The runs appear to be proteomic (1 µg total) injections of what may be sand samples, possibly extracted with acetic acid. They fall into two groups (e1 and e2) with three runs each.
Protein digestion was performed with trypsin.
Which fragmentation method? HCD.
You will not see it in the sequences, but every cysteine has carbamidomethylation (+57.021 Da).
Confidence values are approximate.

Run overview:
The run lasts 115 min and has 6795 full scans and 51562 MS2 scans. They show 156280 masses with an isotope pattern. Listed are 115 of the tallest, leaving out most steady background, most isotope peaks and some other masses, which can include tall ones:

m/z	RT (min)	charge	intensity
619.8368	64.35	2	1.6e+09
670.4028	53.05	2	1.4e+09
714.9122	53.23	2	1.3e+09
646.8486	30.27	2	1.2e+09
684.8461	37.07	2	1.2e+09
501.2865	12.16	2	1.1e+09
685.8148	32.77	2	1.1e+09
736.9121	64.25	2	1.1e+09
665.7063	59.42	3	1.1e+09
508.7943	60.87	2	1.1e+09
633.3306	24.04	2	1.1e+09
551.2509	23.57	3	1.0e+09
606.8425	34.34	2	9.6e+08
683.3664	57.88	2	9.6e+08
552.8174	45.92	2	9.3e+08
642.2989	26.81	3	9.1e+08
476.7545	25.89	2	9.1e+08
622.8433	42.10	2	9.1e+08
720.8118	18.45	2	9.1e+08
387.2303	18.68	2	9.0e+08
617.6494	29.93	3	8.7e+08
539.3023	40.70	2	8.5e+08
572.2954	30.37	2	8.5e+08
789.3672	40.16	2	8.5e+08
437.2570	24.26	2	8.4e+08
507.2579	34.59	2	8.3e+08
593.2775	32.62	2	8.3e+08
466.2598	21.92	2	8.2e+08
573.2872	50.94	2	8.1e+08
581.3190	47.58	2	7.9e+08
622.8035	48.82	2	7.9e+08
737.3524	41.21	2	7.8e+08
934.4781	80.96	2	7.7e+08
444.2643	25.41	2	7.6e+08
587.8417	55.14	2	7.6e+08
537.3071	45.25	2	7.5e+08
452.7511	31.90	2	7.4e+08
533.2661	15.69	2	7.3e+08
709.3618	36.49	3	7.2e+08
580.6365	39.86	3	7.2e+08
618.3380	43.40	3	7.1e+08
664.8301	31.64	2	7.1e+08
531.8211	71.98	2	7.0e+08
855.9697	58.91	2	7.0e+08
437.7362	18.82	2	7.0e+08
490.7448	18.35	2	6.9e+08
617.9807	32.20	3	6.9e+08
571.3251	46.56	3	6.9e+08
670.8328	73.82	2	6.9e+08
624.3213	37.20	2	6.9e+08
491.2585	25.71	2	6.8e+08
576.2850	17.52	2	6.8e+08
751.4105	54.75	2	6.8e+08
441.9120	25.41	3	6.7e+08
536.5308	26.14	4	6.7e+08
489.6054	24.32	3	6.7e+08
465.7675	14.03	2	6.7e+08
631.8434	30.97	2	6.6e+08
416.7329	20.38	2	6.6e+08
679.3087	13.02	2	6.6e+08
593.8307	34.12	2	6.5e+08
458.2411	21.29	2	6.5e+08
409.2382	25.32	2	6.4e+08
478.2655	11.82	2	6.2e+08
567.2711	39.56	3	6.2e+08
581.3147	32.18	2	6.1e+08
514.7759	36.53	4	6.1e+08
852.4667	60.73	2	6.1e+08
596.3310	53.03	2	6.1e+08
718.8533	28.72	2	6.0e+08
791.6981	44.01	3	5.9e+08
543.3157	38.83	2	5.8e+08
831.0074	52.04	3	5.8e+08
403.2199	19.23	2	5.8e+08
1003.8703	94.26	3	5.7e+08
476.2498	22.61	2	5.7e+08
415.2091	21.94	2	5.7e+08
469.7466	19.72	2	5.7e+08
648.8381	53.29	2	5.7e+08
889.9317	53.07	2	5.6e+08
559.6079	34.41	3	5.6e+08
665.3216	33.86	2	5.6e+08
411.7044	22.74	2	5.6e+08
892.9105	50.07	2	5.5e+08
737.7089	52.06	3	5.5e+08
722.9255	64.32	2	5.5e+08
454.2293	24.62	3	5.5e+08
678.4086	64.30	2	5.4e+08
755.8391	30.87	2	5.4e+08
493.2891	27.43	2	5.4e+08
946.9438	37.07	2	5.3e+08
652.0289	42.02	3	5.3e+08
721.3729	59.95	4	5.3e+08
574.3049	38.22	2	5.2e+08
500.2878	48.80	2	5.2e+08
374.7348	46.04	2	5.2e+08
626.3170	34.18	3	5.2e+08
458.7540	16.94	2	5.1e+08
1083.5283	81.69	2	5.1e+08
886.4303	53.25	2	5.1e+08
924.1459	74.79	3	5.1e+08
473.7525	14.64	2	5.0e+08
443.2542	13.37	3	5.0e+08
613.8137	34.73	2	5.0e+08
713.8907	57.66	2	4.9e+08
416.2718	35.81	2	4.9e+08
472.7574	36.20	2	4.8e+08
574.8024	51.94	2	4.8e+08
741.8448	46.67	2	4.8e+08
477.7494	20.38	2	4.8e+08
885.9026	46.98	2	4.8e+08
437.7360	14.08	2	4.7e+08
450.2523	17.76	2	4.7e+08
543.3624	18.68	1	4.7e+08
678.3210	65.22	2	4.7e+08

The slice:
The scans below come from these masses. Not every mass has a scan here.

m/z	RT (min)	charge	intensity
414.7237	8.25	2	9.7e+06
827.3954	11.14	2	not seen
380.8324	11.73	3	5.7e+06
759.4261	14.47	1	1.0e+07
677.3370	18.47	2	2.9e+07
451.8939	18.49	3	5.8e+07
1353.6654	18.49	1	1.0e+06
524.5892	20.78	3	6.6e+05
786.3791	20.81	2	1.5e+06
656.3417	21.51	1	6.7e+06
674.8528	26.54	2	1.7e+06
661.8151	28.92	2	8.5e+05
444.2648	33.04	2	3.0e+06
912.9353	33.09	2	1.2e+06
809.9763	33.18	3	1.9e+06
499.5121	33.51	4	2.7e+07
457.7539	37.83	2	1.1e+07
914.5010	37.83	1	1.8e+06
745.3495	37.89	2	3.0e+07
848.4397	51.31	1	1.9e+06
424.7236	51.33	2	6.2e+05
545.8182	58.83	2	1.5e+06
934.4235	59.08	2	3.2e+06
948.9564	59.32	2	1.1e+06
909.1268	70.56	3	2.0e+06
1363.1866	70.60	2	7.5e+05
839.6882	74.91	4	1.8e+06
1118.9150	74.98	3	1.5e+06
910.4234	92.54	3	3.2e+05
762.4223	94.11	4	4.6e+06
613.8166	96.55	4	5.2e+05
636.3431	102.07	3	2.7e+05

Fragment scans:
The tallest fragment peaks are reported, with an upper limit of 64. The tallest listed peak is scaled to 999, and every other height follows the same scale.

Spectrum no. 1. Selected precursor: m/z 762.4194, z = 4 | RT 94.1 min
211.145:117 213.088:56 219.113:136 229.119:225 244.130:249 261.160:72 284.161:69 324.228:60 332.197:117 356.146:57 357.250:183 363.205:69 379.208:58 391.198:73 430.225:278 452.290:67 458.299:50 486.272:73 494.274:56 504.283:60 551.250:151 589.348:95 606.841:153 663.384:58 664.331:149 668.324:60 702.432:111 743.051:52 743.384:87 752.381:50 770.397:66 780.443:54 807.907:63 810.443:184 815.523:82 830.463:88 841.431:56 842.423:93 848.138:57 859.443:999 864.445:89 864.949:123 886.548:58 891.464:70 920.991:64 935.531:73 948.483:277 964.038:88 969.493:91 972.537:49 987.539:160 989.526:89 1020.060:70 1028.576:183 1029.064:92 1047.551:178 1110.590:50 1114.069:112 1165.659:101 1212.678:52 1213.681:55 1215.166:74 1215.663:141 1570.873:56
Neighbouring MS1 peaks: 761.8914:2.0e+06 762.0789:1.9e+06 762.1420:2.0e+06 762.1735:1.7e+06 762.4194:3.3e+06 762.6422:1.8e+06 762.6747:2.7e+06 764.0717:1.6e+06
Best hit: TAAFLLPIIQ(deam)HILAGGPDMVKPPAFTNGR, probability 0.80; alternatively TAAFLLPIIQHILAGGPDMVKPPAFTNGR isolated at M+1, probability 0.05
The extra dalton could be deamidation or an isotope peak.
Annotation for the leading candidate: 244.13 -> b3+, 324.23 -> internal LLP, 332.20 -> internal AFL, 363.21 -> a4+, 391.20 -> b4+, 430.23 -> y8++, 486.27 -> b5-H2O+, 494.27 -> y9++, 504.28 -> b5+, 807.91 -> y16++, 841.43 -> y8-H2O+, 842.42 -> y8-NH3+, 859.44 -> y8+, 864.45 -> y17++, 864.95 -> y17++ isotope, 920.99 -> y18++, 987.54 -> y9+, 989.53 -> y19++, 1110.59 -> y21++, 1215.66 -> y23++

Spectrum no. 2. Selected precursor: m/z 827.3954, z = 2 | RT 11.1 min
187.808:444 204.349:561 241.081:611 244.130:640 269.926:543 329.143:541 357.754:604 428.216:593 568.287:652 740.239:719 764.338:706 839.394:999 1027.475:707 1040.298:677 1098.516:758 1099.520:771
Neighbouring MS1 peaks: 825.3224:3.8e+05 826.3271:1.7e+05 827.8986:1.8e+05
Best hit: VAQEQASTGAAATSHPQ, probability 0.90
Annotation: 244.13 -> y2+, 329.14 -> internal AQE, 428.22 -> b4+, 839.39 -> y9+, 1027.48 -> y11+, 1098.52 -> y12+, 1099.52 -> y12+ isotope

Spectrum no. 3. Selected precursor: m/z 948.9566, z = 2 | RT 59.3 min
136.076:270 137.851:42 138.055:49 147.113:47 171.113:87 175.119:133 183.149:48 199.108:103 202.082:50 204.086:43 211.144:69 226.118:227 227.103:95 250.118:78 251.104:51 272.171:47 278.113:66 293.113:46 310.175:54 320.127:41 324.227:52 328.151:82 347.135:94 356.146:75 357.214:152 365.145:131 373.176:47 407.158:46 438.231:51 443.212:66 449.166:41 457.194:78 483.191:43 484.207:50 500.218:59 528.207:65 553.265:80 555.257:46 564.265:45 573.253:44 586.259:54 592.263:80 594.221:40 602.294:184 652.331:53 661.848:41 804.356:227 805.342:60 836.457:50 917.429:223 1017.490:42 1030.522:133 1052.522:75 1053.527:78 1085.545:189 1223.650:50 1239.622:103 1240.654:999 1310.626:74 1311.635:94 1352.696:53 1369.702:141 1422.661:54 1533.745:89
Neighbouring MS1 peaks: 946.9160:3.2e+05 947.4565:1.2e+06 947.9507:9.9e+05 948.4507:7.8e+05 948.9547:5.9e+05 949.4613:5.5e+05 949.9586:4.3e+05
Best hit: YSNYEPLLISDTYYR, probability 0.99
Annotation: 136.08 -> Y immonium, 175.12 -> y1+, 183.15 -> internal PL-CO, 199.11 -> internal EP-CO, 202.08 -> internal SN, 211.14 -> internal PL, 227.10 -> internal EP, 250.12 -> internal NY-CO, 251.10 -> b2+, 278.11 -> internal NY, 293.11 -> internal YE, 324.23 -> internal PLL, 347.14 -> b3-H2O+, 365.15 -> b3+, 407.16 -> internal NYE, 500.22 -> a4+, 528.21 -> b4+, 602.29 -> y4+, 804.36 -> y6+, 917.43 -> y7+, 1030.52 -> y8+, 1223.65 -> y10-NH3+, 1240.65 -> y10+, 1352.70 -> y11-NH3+, 1369.70 -> y11+

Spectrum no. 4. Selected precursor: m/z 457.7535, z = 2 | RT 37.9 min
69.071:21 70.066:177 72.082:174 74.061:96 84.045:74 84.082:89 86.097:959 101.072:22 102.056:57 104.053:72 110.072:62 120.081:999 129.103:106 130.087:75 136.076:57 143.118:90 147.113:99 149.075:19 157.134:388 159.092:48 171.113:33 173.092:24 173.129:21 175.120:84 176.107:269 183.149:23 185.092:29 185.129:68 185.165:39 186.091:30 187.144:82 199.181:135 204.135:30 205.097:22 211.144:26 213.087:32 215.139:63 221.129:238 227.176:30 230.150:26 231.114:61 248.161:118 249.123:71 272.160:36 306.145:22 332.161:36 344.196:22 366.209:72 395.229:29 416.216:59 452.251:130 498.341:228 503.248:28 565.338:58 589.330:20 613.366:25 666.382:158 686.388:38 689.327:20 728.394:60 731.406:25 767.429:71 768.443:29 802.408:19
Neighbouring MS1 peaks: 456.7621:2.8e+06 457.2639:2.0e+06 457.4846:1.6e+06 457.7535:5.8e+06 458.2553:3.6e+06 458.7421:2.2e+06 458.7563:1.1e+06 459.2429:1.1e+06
Best hit: FTTLGFTK, probability 0.99
Annotation: 74.06 -> T immonium, 84.08 -> K-NH3 immonium, 86.10 -> L/I immonium, 120.08 -> F immonium, 129.10 -> y1-H2O+, 130.09 -> y1-NH3+, 143.12 -> internal LG-CO, 147.11 -> y1+, 171.11 -> internal LG, 187.14 -> internal TL-CO, 205.10 -> internal GF, 215.14 -> internal TL, 221.13 -> a2+, 230.15 -> y2-H2O+, 231.11 -> b2-H2O+, 248.16 -> y2+, 249.12 -> b2+, 272.16 -> internal TLG, 306.15 -> internal GFT, 332.16 -> b3-H2O+, 395.23 -> y3+, 452.25 -> y4+, 565.34 -> y5+, 666.38 -> y6+, 767.43 -> y7+

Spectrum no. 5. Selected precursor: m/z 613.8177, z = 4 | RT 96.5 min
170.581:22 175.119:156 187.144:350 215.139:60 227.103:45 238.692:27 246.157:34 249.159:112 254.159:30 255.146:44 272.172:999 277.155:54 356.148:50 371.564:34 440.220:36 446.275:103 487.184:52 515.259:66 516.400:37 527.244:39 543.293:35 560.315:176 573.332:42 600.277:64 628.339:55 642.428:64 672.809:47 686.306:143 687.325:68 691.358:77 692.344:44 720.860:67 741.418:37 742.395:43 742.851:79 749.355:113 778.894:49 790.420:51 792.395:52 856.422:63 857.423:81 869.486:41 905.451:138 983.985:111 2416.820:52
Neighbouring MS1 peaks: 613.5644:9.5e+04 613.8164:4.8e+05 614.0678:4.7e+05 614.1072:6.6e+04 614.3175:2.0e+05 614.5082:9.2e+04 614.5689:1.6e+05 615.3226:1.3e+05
Best hit: IYPEEMIQTGISAIDVMNSIAR isolated at M+1, probability 0.90
Annotation: 175.12 -> y1+, 246.16 -> y2+, 249.16 -> a2+, 277.16 -> b2+, 356.15 -> internal PEE, 446.28 -> y4+, 487.18 -> internal PEEM, 543.29 -> y5-NH3+, 560.32 -> y5+, 691.36 -> y6+, 790.42 -> y7+, 905.45 -> y8+

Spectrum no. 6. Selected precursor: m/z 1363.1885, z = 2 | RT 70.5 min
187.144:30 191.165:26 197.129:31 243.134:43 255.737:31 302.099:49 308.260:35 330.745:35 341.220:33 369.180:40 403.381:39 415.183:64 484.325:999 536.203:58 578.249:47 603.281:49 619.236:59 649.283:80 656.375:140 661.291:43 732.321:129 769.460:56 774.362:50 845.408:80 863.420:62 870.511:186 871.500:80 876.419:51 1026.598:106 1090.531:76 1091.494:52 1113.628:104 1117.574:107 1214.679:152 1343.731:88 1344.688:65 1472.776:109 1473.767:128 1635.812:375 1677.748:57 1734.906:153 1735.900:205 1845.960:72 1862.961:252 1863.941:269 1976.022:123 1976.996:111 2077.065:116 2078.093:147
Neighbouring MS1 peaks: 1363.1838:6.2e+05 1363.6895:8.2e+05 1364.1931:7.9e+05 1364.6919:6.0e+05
Best hit: LEGDYATIQVYEETSGVTIGDPVLR, probability 0.99
Annotation: 197.13 -> internal PV, 243.13 -> b2+, 302.10 -> internal EGD, 341.22 -> internal IQV, 369.18 -> internal GDPV, 415.18 -> b4+, 484.33 -> y4+, 578.25 -> b5+, 649.28 -> b6+, 656.38 -> y6+, 732.32 -> b7-H2O+, 769.46 -> y7+, 845.41 -> b8-H2O+, 863.42 -> b8+, 870.51 -> y8+, 1026.60 -> y10+, 1090.53 -> b10+, 1113.63 -> y11+, 1214.68 -> y12+, 1343.73 -> y13+, 1472.78 -> y14+, 1473.77 -> y14+ isotope, 1635.81 -> y15+, 1734.91 -> y16+, 1735.90 -> y16+ isotope, 1862.96 -> y17+, 1976.02 -> y18+, 2077.07 -> y19+

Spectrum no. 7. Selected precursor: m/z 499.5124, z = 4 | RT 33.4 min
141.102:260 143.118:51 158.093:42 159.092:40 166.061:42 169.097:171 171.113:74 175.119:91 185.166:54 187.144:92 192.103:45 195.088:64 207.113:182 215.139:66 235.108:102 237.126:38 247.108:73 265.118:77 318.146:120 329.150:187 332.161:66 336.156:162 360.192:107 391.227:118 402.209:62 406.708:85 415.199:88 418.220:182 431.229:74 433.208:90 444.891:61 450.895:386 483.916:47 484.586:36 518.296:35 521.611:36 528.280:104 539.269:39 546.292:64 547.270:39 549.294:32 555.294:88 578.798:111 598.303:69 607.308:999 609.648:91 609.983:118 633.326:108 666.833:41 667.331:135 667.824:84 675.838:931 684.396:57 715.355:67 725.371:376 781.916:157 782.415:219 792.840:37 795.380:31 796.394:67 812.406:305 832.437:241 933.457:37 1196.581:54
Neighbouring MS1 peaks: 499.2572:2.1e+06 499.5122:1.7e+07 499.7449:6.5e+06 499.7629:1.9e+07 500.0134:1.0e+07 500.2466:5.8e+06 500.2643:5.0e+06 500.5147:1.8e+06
Best hit: no reliable match

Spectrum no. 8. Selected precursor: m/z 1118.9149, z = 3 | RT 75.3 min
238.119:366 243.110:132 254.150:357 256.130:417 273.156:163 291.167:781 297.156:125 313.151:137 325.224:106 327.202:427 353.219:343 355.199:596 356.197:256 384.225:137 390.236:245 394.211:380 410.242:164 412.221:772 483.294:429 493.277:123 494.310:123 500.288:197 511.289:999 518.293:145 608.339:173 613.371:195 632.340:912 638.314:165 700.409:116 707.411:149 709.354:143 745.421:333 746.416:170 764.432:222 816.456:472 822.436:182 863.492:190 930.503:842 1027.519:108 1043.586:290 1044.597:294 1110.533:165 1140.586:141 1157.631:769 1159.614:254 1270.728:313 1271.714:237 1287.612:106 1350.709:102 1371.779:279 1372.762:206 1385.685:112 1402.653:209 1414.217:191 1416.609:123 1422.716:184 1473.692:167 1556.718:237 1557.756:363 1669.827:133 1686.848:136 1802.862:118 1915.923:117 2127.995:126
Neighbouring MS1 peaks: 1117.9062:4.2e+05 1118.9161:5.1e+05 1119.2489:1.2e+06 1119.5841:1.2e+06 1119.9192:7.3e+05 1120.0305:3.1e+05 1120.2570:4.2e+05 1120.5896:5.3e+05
Best hit: GVPSAVPGVVFLSGGQSEEDATLNLNAINQVSGK, probability 0.98
Annotation: 238.12 -> internal PSA-H2O, 243.11 -> internal NQ, 254.15 -> b3+, 256.13 -> internal PSA, 273.16 -> y3-H2O+, 291.17 -> y3+, 353.22 -> internal VPGV, 355.20 -> internal VPSA, 384.23 -> a5+, 390.24 -> y4+, 394.21 -> b5-H2O+, 412.22 -> b5+, 483.29 -> a6+, 493.28 -> b6-H2O+, 500.29 -> y5-H2O+, 511.29 -> b6+, 518.29 -> y5+, 608.34 -> b7+, 613.37 -> internal PGVVFL, 632.34 -> y6+, 745.42 -> y7+, 746.42 -> b9-H2O+, 764.43 -> b9+, 816.46 -> y8+, 863.49 -> b10+, 930.50 -> y9+, 1043.59 -> y10+, 1044.60 -> y10+ isotope, 1157.63 -> y11+, 1270.73 -> y12+, 1371.78 -> y13+, 1414.22 -> y28-NH3++, 1422.72 -> y28++, 1669.83 -> y16-NH3+, 1686.85 -> y16+, 2128.00 -> y21-NH3+

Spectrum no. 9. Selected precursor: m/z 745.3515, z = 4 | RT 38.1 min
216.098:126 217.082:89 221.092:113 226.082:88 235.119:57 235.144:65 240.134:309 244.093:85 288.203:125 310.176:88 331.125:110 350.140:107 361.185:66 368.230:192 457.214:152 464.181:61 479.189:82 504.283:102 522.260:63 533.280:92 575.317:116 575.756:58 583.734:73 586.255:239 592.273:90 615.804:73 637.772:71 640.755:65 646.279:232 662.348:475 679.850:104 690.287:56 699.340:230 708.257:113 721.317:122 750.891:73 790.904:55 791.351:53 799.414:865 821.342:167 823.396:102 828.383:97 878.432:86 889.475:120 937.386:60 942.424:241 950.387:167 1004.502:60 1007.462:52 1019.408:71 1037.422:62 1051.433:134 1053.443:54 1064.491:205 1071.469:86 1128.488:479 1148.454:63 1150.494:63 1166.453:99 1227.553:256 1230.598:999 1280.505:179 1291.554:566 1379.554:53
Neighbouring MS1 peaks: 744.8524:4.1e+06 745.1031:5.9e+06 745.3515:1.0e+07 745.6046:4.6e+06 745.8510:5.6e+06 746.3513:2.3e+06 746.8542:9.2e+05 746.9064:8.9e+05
Best hit: NDPHDEIESENVPAAKPEDNISASELR isolated at M+2, probability 0.99
Annotation: 216.10 -> internal EN-CO, 217.08 -> internal ES, 226.08 -> internal EN-H2O, 235.12 -> internal PH, 240.13 -> internal PAA, 244.09 -> internal EN, 288.20 -> y2+, 331.13 -> internal SEN, 368.23 -> internal PAAK, 479.19 -> internal PHDE, 504.28 -> y4+, 533.28 -> y15+++, 575.32 -> y5+, 583.73 -> b10++, 592.27 -> internal PHDEI, 615.80 -> y11++, 640.76 -> b11++, 662.35 -> y6+, 679.85 -> y12++, 690.29 -> b12++, 708.26 -> b6+, 721.32 -> internal PHDEIE, 750.89 -> y14++, 790.90 -> y15-NH3++, 799.41 -> y15++, 821.34 -> b7+, 889.48 -> y8+, 950.39 -> b8+, 1004.50 -> y9+, 1019.41 -> b9-H2O+, 1037.42 -> b9+, 1148.45 -> b10-H2O+, 1166.45 -> b10+, 1230.60 -> y11+, 1280.51 -> b11+

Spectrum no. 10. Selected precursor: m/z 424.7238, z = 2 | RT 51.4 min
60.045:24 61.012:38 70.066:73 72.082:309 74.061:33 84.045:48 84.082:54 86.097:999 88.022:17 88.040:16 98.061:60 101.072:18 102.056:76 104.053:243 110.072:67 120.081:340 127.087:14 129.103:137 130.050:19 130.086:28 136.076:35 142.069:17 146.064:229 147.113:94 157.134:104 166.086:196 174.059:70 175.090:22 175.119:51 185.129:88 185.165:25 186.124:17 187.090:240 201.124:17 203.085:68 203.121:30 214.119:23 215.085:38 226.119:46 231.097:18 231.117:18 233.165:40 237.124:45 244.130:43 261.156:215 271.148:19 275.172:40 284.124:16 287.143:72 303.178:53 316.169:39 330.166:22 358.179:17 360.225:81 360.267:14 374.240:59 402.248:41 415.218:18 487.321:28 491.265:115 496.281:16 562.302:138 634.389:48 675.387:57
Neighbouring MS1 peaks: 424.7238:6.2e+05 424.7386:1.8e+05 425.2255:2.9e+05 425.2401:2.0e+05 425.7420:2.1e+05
Best hit: (ac)-MLAMVNK, probability 0.99
Annotation: 72.08 -> V immonium, 84.08 -> K-NH3 immonium, 86.10 -> L/I immonium, 104.05 -> M immonium, 129.10 -> y1-H2O+, 130.09 -> y1-NH3+, 146.06 -> a1+, 147.11 -> y1+, 157.13 -> internal LA-CO, 174.06 -> b1+, 175.09 -> internal AM-CO, 185.13 -> internal LA, 186.12 -> internal VN-CO, 203.09 -> internal AM, 203.12 -> internal MV-CO, 214.12 -> internal VN, 231.12 -> internal MV, 244.13 -> y2-NH3+, 261.16 -> y2+, 287.14 -> b2+, 316.17 -> internal LAM, 358.18 -> b3+, 360.23 -> y3+, 491.27 -> y4+, 562.30 -> y5+, 675.39 -> y6+

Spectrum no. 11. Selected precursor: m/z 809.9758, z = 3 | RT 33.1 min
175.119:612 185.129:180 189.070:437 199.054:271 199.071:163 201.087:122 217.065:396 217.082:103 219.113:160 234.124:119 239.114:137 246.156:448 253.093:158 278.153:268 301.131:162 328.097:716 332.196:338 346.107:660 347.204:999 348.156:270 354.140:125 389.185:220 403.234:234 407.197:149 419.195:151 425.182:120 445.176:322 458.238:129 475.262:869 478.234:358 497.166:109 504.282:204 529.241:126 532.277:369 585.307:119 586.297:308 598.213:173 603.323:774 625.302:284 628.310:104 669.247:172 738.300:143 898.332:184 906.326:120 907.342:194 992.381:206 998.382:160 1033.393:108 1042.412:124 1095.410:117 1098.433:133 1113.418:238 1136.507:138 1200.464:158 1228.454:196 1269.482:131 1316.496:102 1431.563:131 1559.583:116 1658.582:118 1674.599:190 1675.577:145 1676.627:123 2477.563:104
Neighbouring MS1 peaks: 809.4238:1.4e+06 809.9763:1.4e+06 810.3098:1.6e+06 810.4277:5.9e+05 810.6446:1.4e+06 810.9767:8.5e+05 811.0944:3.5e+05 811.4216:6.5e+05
Best hit: none found

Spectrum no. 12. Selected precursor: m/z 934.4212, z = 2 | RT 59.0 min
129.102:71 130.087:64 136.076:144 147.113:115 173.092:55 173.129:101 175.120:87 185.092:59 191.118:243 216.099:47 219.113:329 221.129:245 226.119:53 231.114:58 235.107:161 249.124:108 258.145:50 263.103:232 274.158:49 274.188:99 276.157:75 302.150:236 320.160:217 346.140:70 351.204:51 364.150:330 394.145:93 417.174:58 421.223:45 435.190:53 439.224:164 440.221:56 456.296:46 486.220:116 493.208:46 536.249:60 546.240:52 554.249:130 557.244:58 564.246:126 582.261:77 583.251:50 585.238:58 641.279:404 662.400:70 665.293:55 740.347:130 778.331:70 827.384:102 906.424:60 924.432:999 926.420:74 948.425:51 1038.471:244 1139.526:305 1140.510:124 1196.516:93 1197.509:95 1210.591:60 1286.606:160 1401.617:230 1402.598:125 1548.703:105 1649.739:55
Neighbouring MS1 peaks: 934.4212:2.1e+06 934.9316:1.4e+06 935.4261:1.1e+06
Best hit: FATFDFTNPSVSDYEK, probability 0.99
Annotation: 129.10 -> y1-H2O+, 130.09 -> y1-NH3+, 136.08 -> Y immonium, 147.11 -> y1+, 173.09 -> internal AT, 185.09 -> internal PS, 191.12 -> a2+, 216.10 -> internal TN, 219.11 -> b2+, 221.13 -> internal TF-CO, 231.11 -> internal TF-H2O, 235.11 -> internal FD-CO, 249.12 -> internal TF, 258.15 -> y2-H2O+, 263.10 -> internal FD, 276.16 -> y2+, 302.15 -> b3-H2O+, 320.16 -> b3+, 346.14 -> internal TFD-H2O, 364.15 -> internal TFD, 435.19 -> internal ATFD, 439.22 -> y3+, 486.22 -> internal PSVSD, 554.25 -> y4+, 564.25 -> b5-H2O+, 582.26 -> b5+, 641.28 -> y5+, 740.35 -> y6+, 827.38 -> y7+, 906.42 -> y8-H2O+, 924.43 -> y8+, 926.42 -> b8-H2O+, 1038.47 -> y9+, 1139.53 -> y10+, 1286.61 -> y11+, 1401.62 -> y12+, 1548.70 -> y13+, 1649.74 -> y14+

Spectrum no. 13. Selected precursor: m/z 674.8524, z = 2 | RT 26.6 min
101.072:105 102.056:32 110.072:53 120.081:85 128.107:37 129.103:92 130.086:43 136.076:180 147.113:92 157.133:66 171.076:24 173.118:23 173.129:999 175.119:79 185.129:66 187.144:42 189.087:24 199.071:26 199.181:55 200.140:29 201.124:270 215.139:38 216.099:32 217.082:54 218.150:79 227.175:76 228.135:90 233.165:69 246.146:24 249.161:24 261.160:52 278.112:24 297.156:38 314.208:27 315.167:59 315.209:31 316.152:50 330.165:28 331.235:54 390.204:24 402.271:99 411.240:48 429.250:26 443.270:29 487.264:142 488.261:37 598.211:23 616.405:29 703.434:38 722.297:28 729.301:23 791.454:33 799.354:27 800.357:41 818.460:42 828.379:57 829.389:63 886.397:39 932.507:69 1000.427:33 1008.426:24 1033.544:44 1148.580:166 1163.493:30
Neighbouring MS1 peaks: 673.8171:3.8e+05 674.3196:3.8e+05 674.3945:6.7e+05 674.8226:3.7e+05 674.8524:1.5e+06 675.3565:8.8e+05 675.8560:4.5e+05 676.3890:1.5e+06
Best hit: TVDTNDSTIALAK, probability 0.99
Annotation: 129.10 -> y1-H2O+, 130.09 -> y1-NH3+, 147.11 -> y1+, 157.13 -> internal IA-CO, 171.08 -> internal ST-H2O, 173.13 -> a2+, 185.13 -> internal IA, 187.14 -> internal TI-CO, 189.09 -> internal ST, 199.07 -> internal DT-H2O, 200.14 -> y2-H2O+, 201.12 -> b2+, 215.14 -> internal TI, 216.10 -> internal TN, 217.08 -> internal DT, 218.15 -> y2+, 314.21 -> y3-NH3+, 316.15 -> b3+, 331.24 -> y3+, 402.27 -> y4+, 616.41 -> y6+, 703.43 -> y7+, 818.46 -> y8+, 932.51 -> y9+, 1033.54 -> y10+, 1148.58 -> y11+

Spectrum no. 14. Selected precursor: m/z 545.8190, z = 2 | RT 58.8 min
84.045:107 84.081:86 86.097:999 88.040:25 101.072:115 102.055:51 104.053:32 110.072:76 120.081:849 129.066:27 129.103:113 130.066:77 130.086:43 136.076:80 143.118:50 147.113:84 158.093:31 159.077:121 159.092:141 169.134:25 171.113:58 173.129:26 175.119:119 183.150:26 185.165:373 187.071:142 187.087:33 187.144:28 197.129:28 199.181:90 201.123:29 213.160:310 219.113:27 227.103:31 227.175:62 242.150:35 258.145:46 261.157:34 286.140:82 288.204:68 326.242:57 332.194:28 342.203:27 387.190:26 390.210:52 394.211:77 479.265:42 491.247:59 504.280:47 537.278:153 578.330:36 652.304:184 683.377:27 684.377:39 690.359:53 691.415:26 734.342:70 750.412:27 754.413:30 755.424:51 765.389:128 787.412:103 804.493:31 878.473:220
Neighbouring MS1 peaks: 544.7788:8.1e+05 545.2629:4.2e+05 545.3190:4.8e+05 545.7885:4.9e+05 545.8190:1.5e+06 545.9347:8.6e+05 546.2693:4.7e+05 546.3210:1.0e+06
Best hit: LVLLDFGASR, probability 0.99
Annotation: 86.10 -> L/I immonium, 88.04 -> D immonium, 101.07 -> internal GA-CO, 120.08 -> F immonium, 129.07 -> internal GA, 158.09 -> y1-NH3+, 159.08 -> internal AS, 175.12 -> y1+, 185.17 -> a2+, 199.18 -> internal LL-CO, 213.16 -> b2+, 227.18 -> internal LL, 326.24 -> b3+, 342.20 -> internal LLD, 390.21 -> y4+, 537.28 -> y5+, 652.30 -> y6+, 765.39 -> y7+, 878.47 -> y8+

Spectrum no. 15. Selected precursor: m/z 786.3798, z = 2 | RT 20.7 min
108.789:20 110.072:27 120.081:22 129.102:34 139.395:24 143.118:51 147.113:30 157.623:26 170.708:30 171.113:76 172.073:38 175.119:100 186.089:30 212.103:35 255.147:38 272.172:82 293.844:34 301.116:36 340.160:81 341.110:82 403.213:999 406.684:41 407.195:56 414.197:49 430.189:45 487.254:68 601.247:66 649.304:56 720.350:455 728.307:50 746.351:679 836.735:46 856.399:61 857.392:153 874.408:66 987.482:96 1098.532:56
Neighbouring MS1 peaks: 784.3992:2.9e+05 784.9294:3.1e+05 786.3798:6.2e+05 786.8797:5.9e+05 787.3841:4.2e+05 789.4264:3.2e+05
Best hit: VANGDQLQPNQMEK, probability 0.99
Annotation: 129.10 -> y1-H2O+, 143.12 -> a2+, 147.11 -> y1+, 171.11 -> b2+, 301.12 -> internal GDQ, 340.16 -> internal QPN, 407.20 -> y3+, 414.20 -> internal GDQL, 649.30 -> y5+, 746.35 -> y6+, 856.40 -> y7-H2O+, 857.39 -> y7-NH3+, 874.41 -> y7+, 987.48 -> y8+, 1098.53 -> y9-NH3+

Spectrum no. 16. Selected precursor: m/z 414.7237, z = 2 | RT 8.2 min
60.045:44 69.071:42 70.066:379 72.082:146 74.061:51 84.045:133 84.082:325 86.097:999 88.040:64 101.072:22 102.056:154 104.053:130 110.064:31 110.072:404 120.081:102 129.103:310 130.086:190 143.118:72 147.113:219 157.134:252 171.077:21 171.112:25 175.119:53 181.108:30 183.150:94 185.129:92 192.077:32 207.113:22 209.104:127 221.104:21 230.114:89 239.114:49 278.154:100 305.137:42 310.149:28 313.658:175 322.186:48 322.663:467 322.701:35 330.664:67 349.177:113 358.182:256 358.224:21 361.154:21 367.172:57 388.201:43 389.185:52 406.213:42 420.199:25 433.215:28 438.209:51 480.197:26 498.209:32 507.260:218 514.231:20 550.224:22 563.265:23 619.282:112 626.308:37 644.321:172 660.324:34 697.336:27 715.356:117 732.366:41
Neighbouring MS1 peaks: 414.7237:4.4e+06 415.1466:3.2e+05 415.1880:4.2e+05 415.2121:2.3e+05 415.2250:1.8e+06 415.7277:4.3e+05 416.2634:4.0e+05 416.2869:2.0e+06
Best hit: IAHTQMK, probability 0.99
Annotation: 74.06 -> T immonium, 84.05 -> Q-NH3 immonium, 84.08 -> K-NH3 immonium, 86.10 -> L/I immonium, 101.07 -> Q immonium, 104.05 -> M immonium, 110.07 -> H immonium, 129.10 -> y1-H2O+, 130.09 -> y1-NH3+, 147.11 -> y1+, 157.13 -> a2+, 181.11 -> internal AH-CO, 185.13 -> b2+, 209.10 -> internal AH, 221.10 -> internal HT-H2O, 230.11 -> internal TQ, 239.11 -> internal HT, 278.15 -> y2+, 310.15 -> internal AHT, 313.66 -> y5-H2O++, 322.19 -> b3+, 322.66 -> y5++, 349.18 -> y6-H2O++, 358.18 -> y6++, 361.15 -> internal TQM, 367.17 -> internal HTQ, 388.20 -> y3-H2O+, 389.19 -> y3-NH3+, 406.21 -> y3+, 438.21 -> internal AHTQ, 507.26 -> y4+, 626.31 -> y5-H2O+, 644.32 -> y5+, 715.36 -> y6+

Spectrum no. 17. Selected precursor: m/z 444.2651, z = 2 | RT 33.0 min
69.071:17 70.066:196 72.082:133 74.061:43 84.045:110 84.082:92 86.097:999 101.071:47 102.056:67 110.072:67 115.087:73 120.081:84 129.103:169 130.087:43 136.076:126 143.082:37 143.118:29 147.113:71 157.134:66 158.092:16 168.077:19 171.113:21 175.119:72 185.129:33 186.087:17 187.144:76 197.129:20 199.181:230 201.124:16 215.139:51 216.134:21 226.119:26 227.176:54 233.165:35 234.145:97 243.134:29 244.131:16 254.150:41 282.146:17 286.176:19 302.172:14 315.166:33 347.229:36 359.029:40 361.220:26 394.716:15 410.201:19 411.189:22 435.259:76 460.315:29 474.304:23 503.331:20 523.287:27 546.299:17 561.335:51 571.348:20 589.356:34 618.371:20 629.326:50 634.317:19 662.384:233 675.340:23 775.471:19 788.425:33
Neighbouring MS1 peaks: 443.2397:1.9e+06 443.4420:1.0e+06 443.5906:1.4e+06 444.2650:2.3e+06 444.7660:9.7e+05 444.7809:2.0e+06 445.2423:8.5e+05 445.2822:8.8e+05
Best hit: QGIELLSK, probability 0.99
Annotation: 84.05 -> E-H2O immonium, 84.08 -> K-NH3 immonium, 86.10 -> L/I immonium, 101.07 -> a1+, 102.06 -> E immonium, 129.10 -> y1-H2O+, 130.09 -> y1-NH3+, 147.11 -> y1+, 158.09 -> a2+, 168.08 -> b2-H2O+, 186.09 -> b2+, 216.13 -> y2-H2O+, 234.15 -> y2+, 282.15 -> b3-NH3+, 286.18 -> y5-H2O++, 347.23 -> y3+, 410.20 -> b4-H2O+, 411.19 -> b4-NH3+, 435.26 -> precursor-H2O++, 460.32 -> y4+, 523.29 -> b5-H2O+, 571.35 -> y5-H2O+, 589.36 -> y5+

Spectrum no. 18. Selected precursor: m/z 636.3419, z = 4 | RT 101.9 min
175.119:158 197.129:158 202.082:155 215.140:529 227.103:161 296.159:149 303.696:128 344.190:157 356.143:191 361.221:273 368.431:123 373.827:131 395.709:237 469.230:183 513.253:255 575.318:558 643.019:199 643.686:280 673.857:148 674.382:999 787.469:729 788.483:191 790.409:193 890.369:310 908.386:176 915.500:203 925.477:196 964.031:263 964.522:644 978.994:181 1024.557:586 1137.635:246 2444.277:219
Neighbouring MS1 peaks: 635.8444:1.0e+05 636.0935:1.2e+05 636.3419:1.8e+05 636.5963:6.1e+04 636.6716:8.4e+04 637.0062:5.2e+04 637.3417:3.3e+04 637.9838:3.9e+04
Best hit: ELASN(deam)VPEELIAHIVGLIEHNSR isolated at M+1, probability 0.75; alternatively ELASNVPEELIAHIVGLIEHNSR isolated at M+2, probability 0.15
The extra dalton could be deamidation or an isotope peak.
Annotation for the leading candidate: 175.12 -> y1+, 215.14 -> a2+, 296.16 -> b3-H2O+, 356.14 -> internal PEE, 469.23 -> internal PEEL, 513.25 -> y4+, 643.02 -> y17+++, 915.50 -> y16++, 925.48 -> y8+, 964.03 -> y17++, 1024.56 -> y9+, 1137.64 -> y10+

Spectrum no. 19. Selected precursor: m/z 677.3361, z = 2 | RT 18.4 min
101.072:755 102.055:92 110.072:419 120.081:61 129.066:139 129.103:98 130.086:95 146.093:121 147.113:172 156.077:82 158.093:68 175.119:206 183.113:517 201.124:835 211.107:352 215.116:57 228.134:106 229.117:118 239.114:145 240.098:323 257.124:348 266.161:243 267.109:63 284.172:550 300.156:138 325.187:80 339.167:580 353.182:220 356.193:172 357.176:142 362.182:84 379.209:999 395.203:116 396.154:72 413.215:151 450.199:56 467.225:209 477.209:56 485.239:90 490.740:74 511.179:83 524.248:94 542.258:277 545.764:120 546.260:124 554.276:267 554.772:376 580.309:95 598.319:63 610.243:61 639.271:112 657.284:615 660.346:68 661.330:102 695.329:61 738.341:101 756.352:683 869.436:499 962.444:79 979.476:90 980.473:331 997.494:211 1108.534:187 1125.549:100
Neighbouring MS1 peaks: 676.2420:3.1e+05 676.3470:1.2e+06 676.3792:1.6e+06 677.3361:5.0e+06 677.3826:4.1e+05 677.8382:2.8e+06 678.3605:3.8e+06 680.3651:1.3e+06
Best hit: EVQQLVDEEHK, probability 0.99
Annotation: 101.07 -> Q immonium, 102.06 -> a1+, 110.07 -> H immonium, 129.10 -> y1-H2O+, 130.09 -> y1-NH3+, 147.11 -> y1+, 201.12 -> a2+, 211.11 -> b2-H2O+, 228.13 -> internal VQ, 229.12 -> b2+, 239.11 -> internal EH-CO, 257.12 -> internal QQ, 266.16 -> y2-H2O+, 267.11 -> internal EH, 284.17 -> y2+, 339.17 -> b3-H2O+, 356.19 -> internal VQQ, 357.18 -> b3+, 395.20 -> y3-H2O+, 396.15 -> internal EEH, 413.22 -> y3+, 467.23 -> b4-H2O+, 485.24 -> b4+, 490.74 -> y8-NH3++, 511.18 -> internal DEEH, 524.25 -> y4-H2O+, 542.26 -> y4+, 554.28 -> y9-H2O++, 554.77 -> y9-NH3++, 580.31 -> b5-H2O+, 598.32 -> b5+, 639.27 -> y5-H2O+, 657.28 -> y5+, 738.34 -> y6-H2O+, 756.35 -> y6+, 869.44 -> y7+, 979.48 -> y8-H2O+, 980.47 -> y8-NH3+, 997.49 -> y8+, 1108.53 -> y9-NH3+, 1125.55 -> y9+

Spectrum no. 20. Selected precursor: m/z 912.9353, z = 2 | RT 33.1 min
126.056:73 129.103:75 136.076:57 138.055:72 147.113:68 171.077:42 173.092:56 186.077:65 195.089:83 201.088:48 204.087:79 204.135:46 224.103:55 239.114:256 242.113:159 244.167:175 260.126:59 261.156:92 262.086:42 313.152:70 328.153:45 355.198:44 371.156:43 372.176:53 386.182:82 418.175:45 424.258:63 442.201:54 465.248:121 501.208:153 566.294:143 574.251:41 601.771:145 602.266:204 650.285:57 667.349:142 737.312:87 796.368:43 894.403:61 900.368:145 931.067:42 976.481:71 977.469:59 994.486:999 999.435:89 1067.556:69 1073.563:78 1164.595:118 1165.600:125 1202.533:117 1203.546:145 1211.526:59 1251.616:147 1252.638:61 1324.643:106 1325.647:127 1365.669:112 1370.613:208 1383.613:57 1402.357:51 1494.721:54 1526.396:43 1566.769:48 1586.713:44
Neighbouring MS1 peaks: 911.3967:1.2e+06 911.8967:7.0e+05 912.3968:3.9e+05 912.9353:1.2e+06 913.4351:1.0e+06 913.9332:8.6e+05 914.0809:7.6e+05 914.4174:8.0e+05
Best hit: ASTAENSGLPTETTGFGGK, probability 0.99
Annotation: 129.10 -> y1-H2O+, 147.11 -> y1+, 173.09 -> internal TA, 201.09 -> internal AE, 204.14 -> y2+, 242.11 -> b3-H2O+, 260.13 -> b3+, 261.16 -> y3+, 313.15 -> b4-H2O+, 328.15 -> internal PTE, 355.20 -> internal SGLP, 442.20 -> b5-H2O+, 465.25 -> y5+, 566.29 -> y6+, 574.25 -> b6+, 667.35 -> y7+, 976.48 -> y10-H2O+, 977.47 -> y10-NH3+, 994.49 -> y10+, 1164.60 -> y12+, 1165.60 -> y12+ isotope, 1251.62 -> y13+, 1365.67 -> y14+, 1494.72 -> y15+
Probable co-eluting peptide: THFDPCPHDLYPTPK, charge 2, m/z 912.92; its peaks: 239.11 -> b2+, 244.17 -> y2+, 386.18 -> b3+, 501.21 -> b4+, 1067.56 -> y9+, 1324.64 -> y11+

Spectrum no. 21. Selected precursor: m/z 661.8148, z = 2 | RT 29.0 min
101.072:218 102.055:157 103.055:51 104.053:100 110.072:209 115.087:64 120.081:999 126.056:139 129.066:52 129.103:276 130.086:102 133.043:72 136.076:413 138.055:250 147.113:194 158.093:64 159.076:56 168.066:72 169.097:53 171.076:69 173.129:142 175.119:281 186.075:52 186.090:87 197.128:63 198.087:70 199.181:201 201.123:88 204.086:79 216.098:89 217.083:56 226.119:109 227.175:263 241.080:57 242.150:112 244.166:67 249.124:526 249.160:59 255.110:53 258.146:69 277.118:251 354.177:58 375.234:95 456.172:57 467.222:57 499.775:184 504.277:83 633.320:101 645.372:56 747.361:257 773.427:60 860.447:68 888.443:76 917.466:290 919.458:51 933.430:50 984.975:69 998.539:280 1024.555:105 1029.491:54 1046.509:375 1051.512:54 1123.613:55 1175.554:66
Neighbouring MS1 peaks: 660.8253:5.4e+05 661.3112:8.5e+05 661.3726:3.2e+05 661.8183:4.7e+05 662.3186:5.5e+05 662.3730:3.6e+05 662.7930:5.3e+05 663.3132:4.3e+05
Best hit: FEEGLNEETVR, probability 0.99
Annotation: 102.06 -> E immonium, 120.08 -> F immonium, 158.09 -> y1-NH3+, 175.12 -> y1+, 249.12 -> a2+, 277.12 -> b2+, 375.23 -> y3+, 504.28 -> y4+, 633.32 -> y5+, 747.36 -> y6+, 860.45 -> y7+, 917.47 -> y8+, 1029.49 -> y9-NH3+, 1046.51 -> y9+, 1175.55 -> y10+

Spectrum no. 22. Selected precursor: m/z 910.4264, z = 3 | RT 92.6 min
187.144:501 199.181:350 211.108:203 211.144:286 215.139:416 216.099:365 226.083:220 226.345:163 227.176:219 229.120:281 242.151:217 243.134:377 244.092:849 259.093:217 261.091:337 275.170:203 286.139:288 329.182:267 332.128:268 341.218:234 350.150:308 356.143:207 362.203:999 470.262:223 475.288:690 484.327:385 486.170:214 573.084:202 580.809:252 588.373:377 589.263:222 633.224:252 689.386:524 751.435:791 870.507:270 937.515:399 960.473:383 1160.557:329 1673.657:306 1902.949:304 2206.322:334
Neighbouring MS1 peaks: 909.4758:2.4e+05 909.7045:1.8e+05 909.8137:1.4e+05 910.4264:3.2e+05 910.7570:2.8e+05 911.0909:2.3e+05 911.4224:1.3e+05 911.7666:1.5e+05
Best hit: LLNEVEMAEMEENEMWYLISQK, probability 0.90
Annotation: 199.18 -> a2+, 227.18 -> b2+, 275.17 -> y2+, 329.18 -> internal ISQ, 332.13 -> internal EMA, 341.22 -> b3+, 362.20 -> y3+, 470.26 -> b4+, 475.29 -> y4+, 588.37 -> y5+, 751.44 -> y6+, 937.52 -> y7+

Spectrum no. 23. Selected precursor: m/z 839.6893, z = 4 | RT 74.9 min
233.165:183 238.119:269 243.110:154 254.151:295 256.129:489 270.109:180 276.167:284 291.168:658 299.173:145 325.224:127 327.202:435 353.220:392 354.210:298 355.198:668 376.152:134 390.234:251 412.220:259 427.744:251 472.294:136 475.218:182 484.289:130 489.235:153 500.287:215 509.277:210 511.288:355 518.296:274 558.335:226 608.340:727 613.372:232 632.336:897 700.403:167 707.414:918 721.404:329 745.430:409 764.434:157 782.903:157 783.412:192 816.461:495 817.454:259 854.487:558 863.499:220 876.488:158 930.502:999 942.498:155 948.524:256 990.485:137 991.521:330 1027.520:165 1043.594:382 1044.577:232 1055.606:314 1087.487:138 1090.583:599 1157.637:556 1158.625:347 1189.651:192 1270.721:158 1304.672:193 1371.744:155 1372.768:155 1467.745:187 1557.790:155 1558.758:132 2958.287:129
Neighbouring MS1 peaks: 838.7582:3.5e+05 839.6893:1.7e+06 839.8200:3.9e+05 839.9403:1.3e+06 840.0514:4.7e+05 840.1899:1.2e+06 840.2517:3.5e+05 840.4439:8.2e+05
Best hit: GVPSAVPGVVFLSGGQSEEDATLNLNAINQVSGK isolated at M+1, probability 0.95
Annotation: 238.12 -> internal PSA-H2O, 243.11 -> internal GGQ, 254.15 -> b3+, 256.13 -> internal PSA, 291.17 -> y3+, 299.17 -> internal LNA, 353.22 -> internal VPGV, 355.20 -> internal VPSA, 390.23 -> y4+, 412.22 -> b5+, 500.29 -> y5-H2O+, 509.28 -> internal PSAVPG, 511.29 -> b6+, 518.30 -> y5+, 608.34 -> b7+, 613.37 -> internal PGVVFL, 632.34 -> y6+, 745.43 -> y7+, 764.43 -> b9+, 816.46 -> y8+, 863.50 -> b10+, 930.50 -> y9+, 1043.59 -> y10+, 1157.64 -> y11+, 1270.72 -> y12+, 1371.74 -> y13+

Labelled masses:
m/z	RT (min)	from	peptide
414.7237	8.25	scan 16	IAHTQMK
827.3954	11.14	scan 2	VAQEQASTGAAATSHPQ
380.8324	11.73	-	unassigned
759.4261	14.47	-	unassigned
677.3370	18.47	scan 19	EVQQLVDEEHK
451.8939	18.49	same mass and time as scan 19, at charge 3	EVQQLVDEEHK
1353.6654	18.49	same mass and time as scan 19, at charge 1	EVQQLVDEEHK
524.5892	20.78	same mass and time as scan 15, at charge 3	VANGDQLQPNQMEK
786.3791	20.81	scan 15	VANGDQLQPNQMEK
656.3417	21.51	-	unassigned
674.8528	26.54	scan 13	TVDTNDSTIALAK
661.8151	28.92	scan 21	FEEGLNEETVR
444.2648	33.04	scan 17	QGIELLSK
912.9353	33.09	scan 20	ASTAENSGLPTETTGFGGK
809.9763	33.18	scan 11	unassigned
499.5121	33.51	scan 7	unassigned
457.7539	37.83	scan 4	FTTLGFTK
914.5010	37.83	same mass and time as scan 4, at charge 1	FTTLGFTK
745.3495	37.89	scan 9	NDPHDEIESENVPAAKPEDNISASELR isolated at M+2
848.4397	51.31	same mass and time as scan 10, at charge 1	(ac)-MLAMVNK
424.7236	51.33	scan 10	(ac)-MLAMVNK
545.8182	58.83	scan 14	LVLLDFGASR
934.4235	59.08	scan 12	FATFDFTNPSVSDYEK
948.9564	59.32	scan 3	YSNYEPLLISDTYYR
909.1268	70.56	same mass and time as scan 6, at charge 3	LEGDYATIQVYEETSGVTIGDPVLR
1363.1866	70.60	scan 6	LEGDYATIQVYEETSGVTIGDPVLR
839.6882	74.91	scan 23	GVPSAVPGVVFLSGGQSEEDATLNLNAINQVSGK isolated at M+1
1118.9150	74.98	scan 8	GVPSAVPGVVFLSGGQSEEDATLNLNAINQVSGK
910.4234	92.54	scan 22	LLNEVEMAEMEENEMWYLISQK
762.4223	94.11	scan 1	TAAFLLPIIQ(deam)HILAGGPDMVKPPAFTNGR (uncertain)
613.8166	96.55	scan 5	IYPEEMIQTGISAIDVMNSIAR isolated at M+1
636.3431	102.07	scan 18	ELASN(deam)VPEELIAHIVGLIEHNSR isolated at M+1 (uncertain)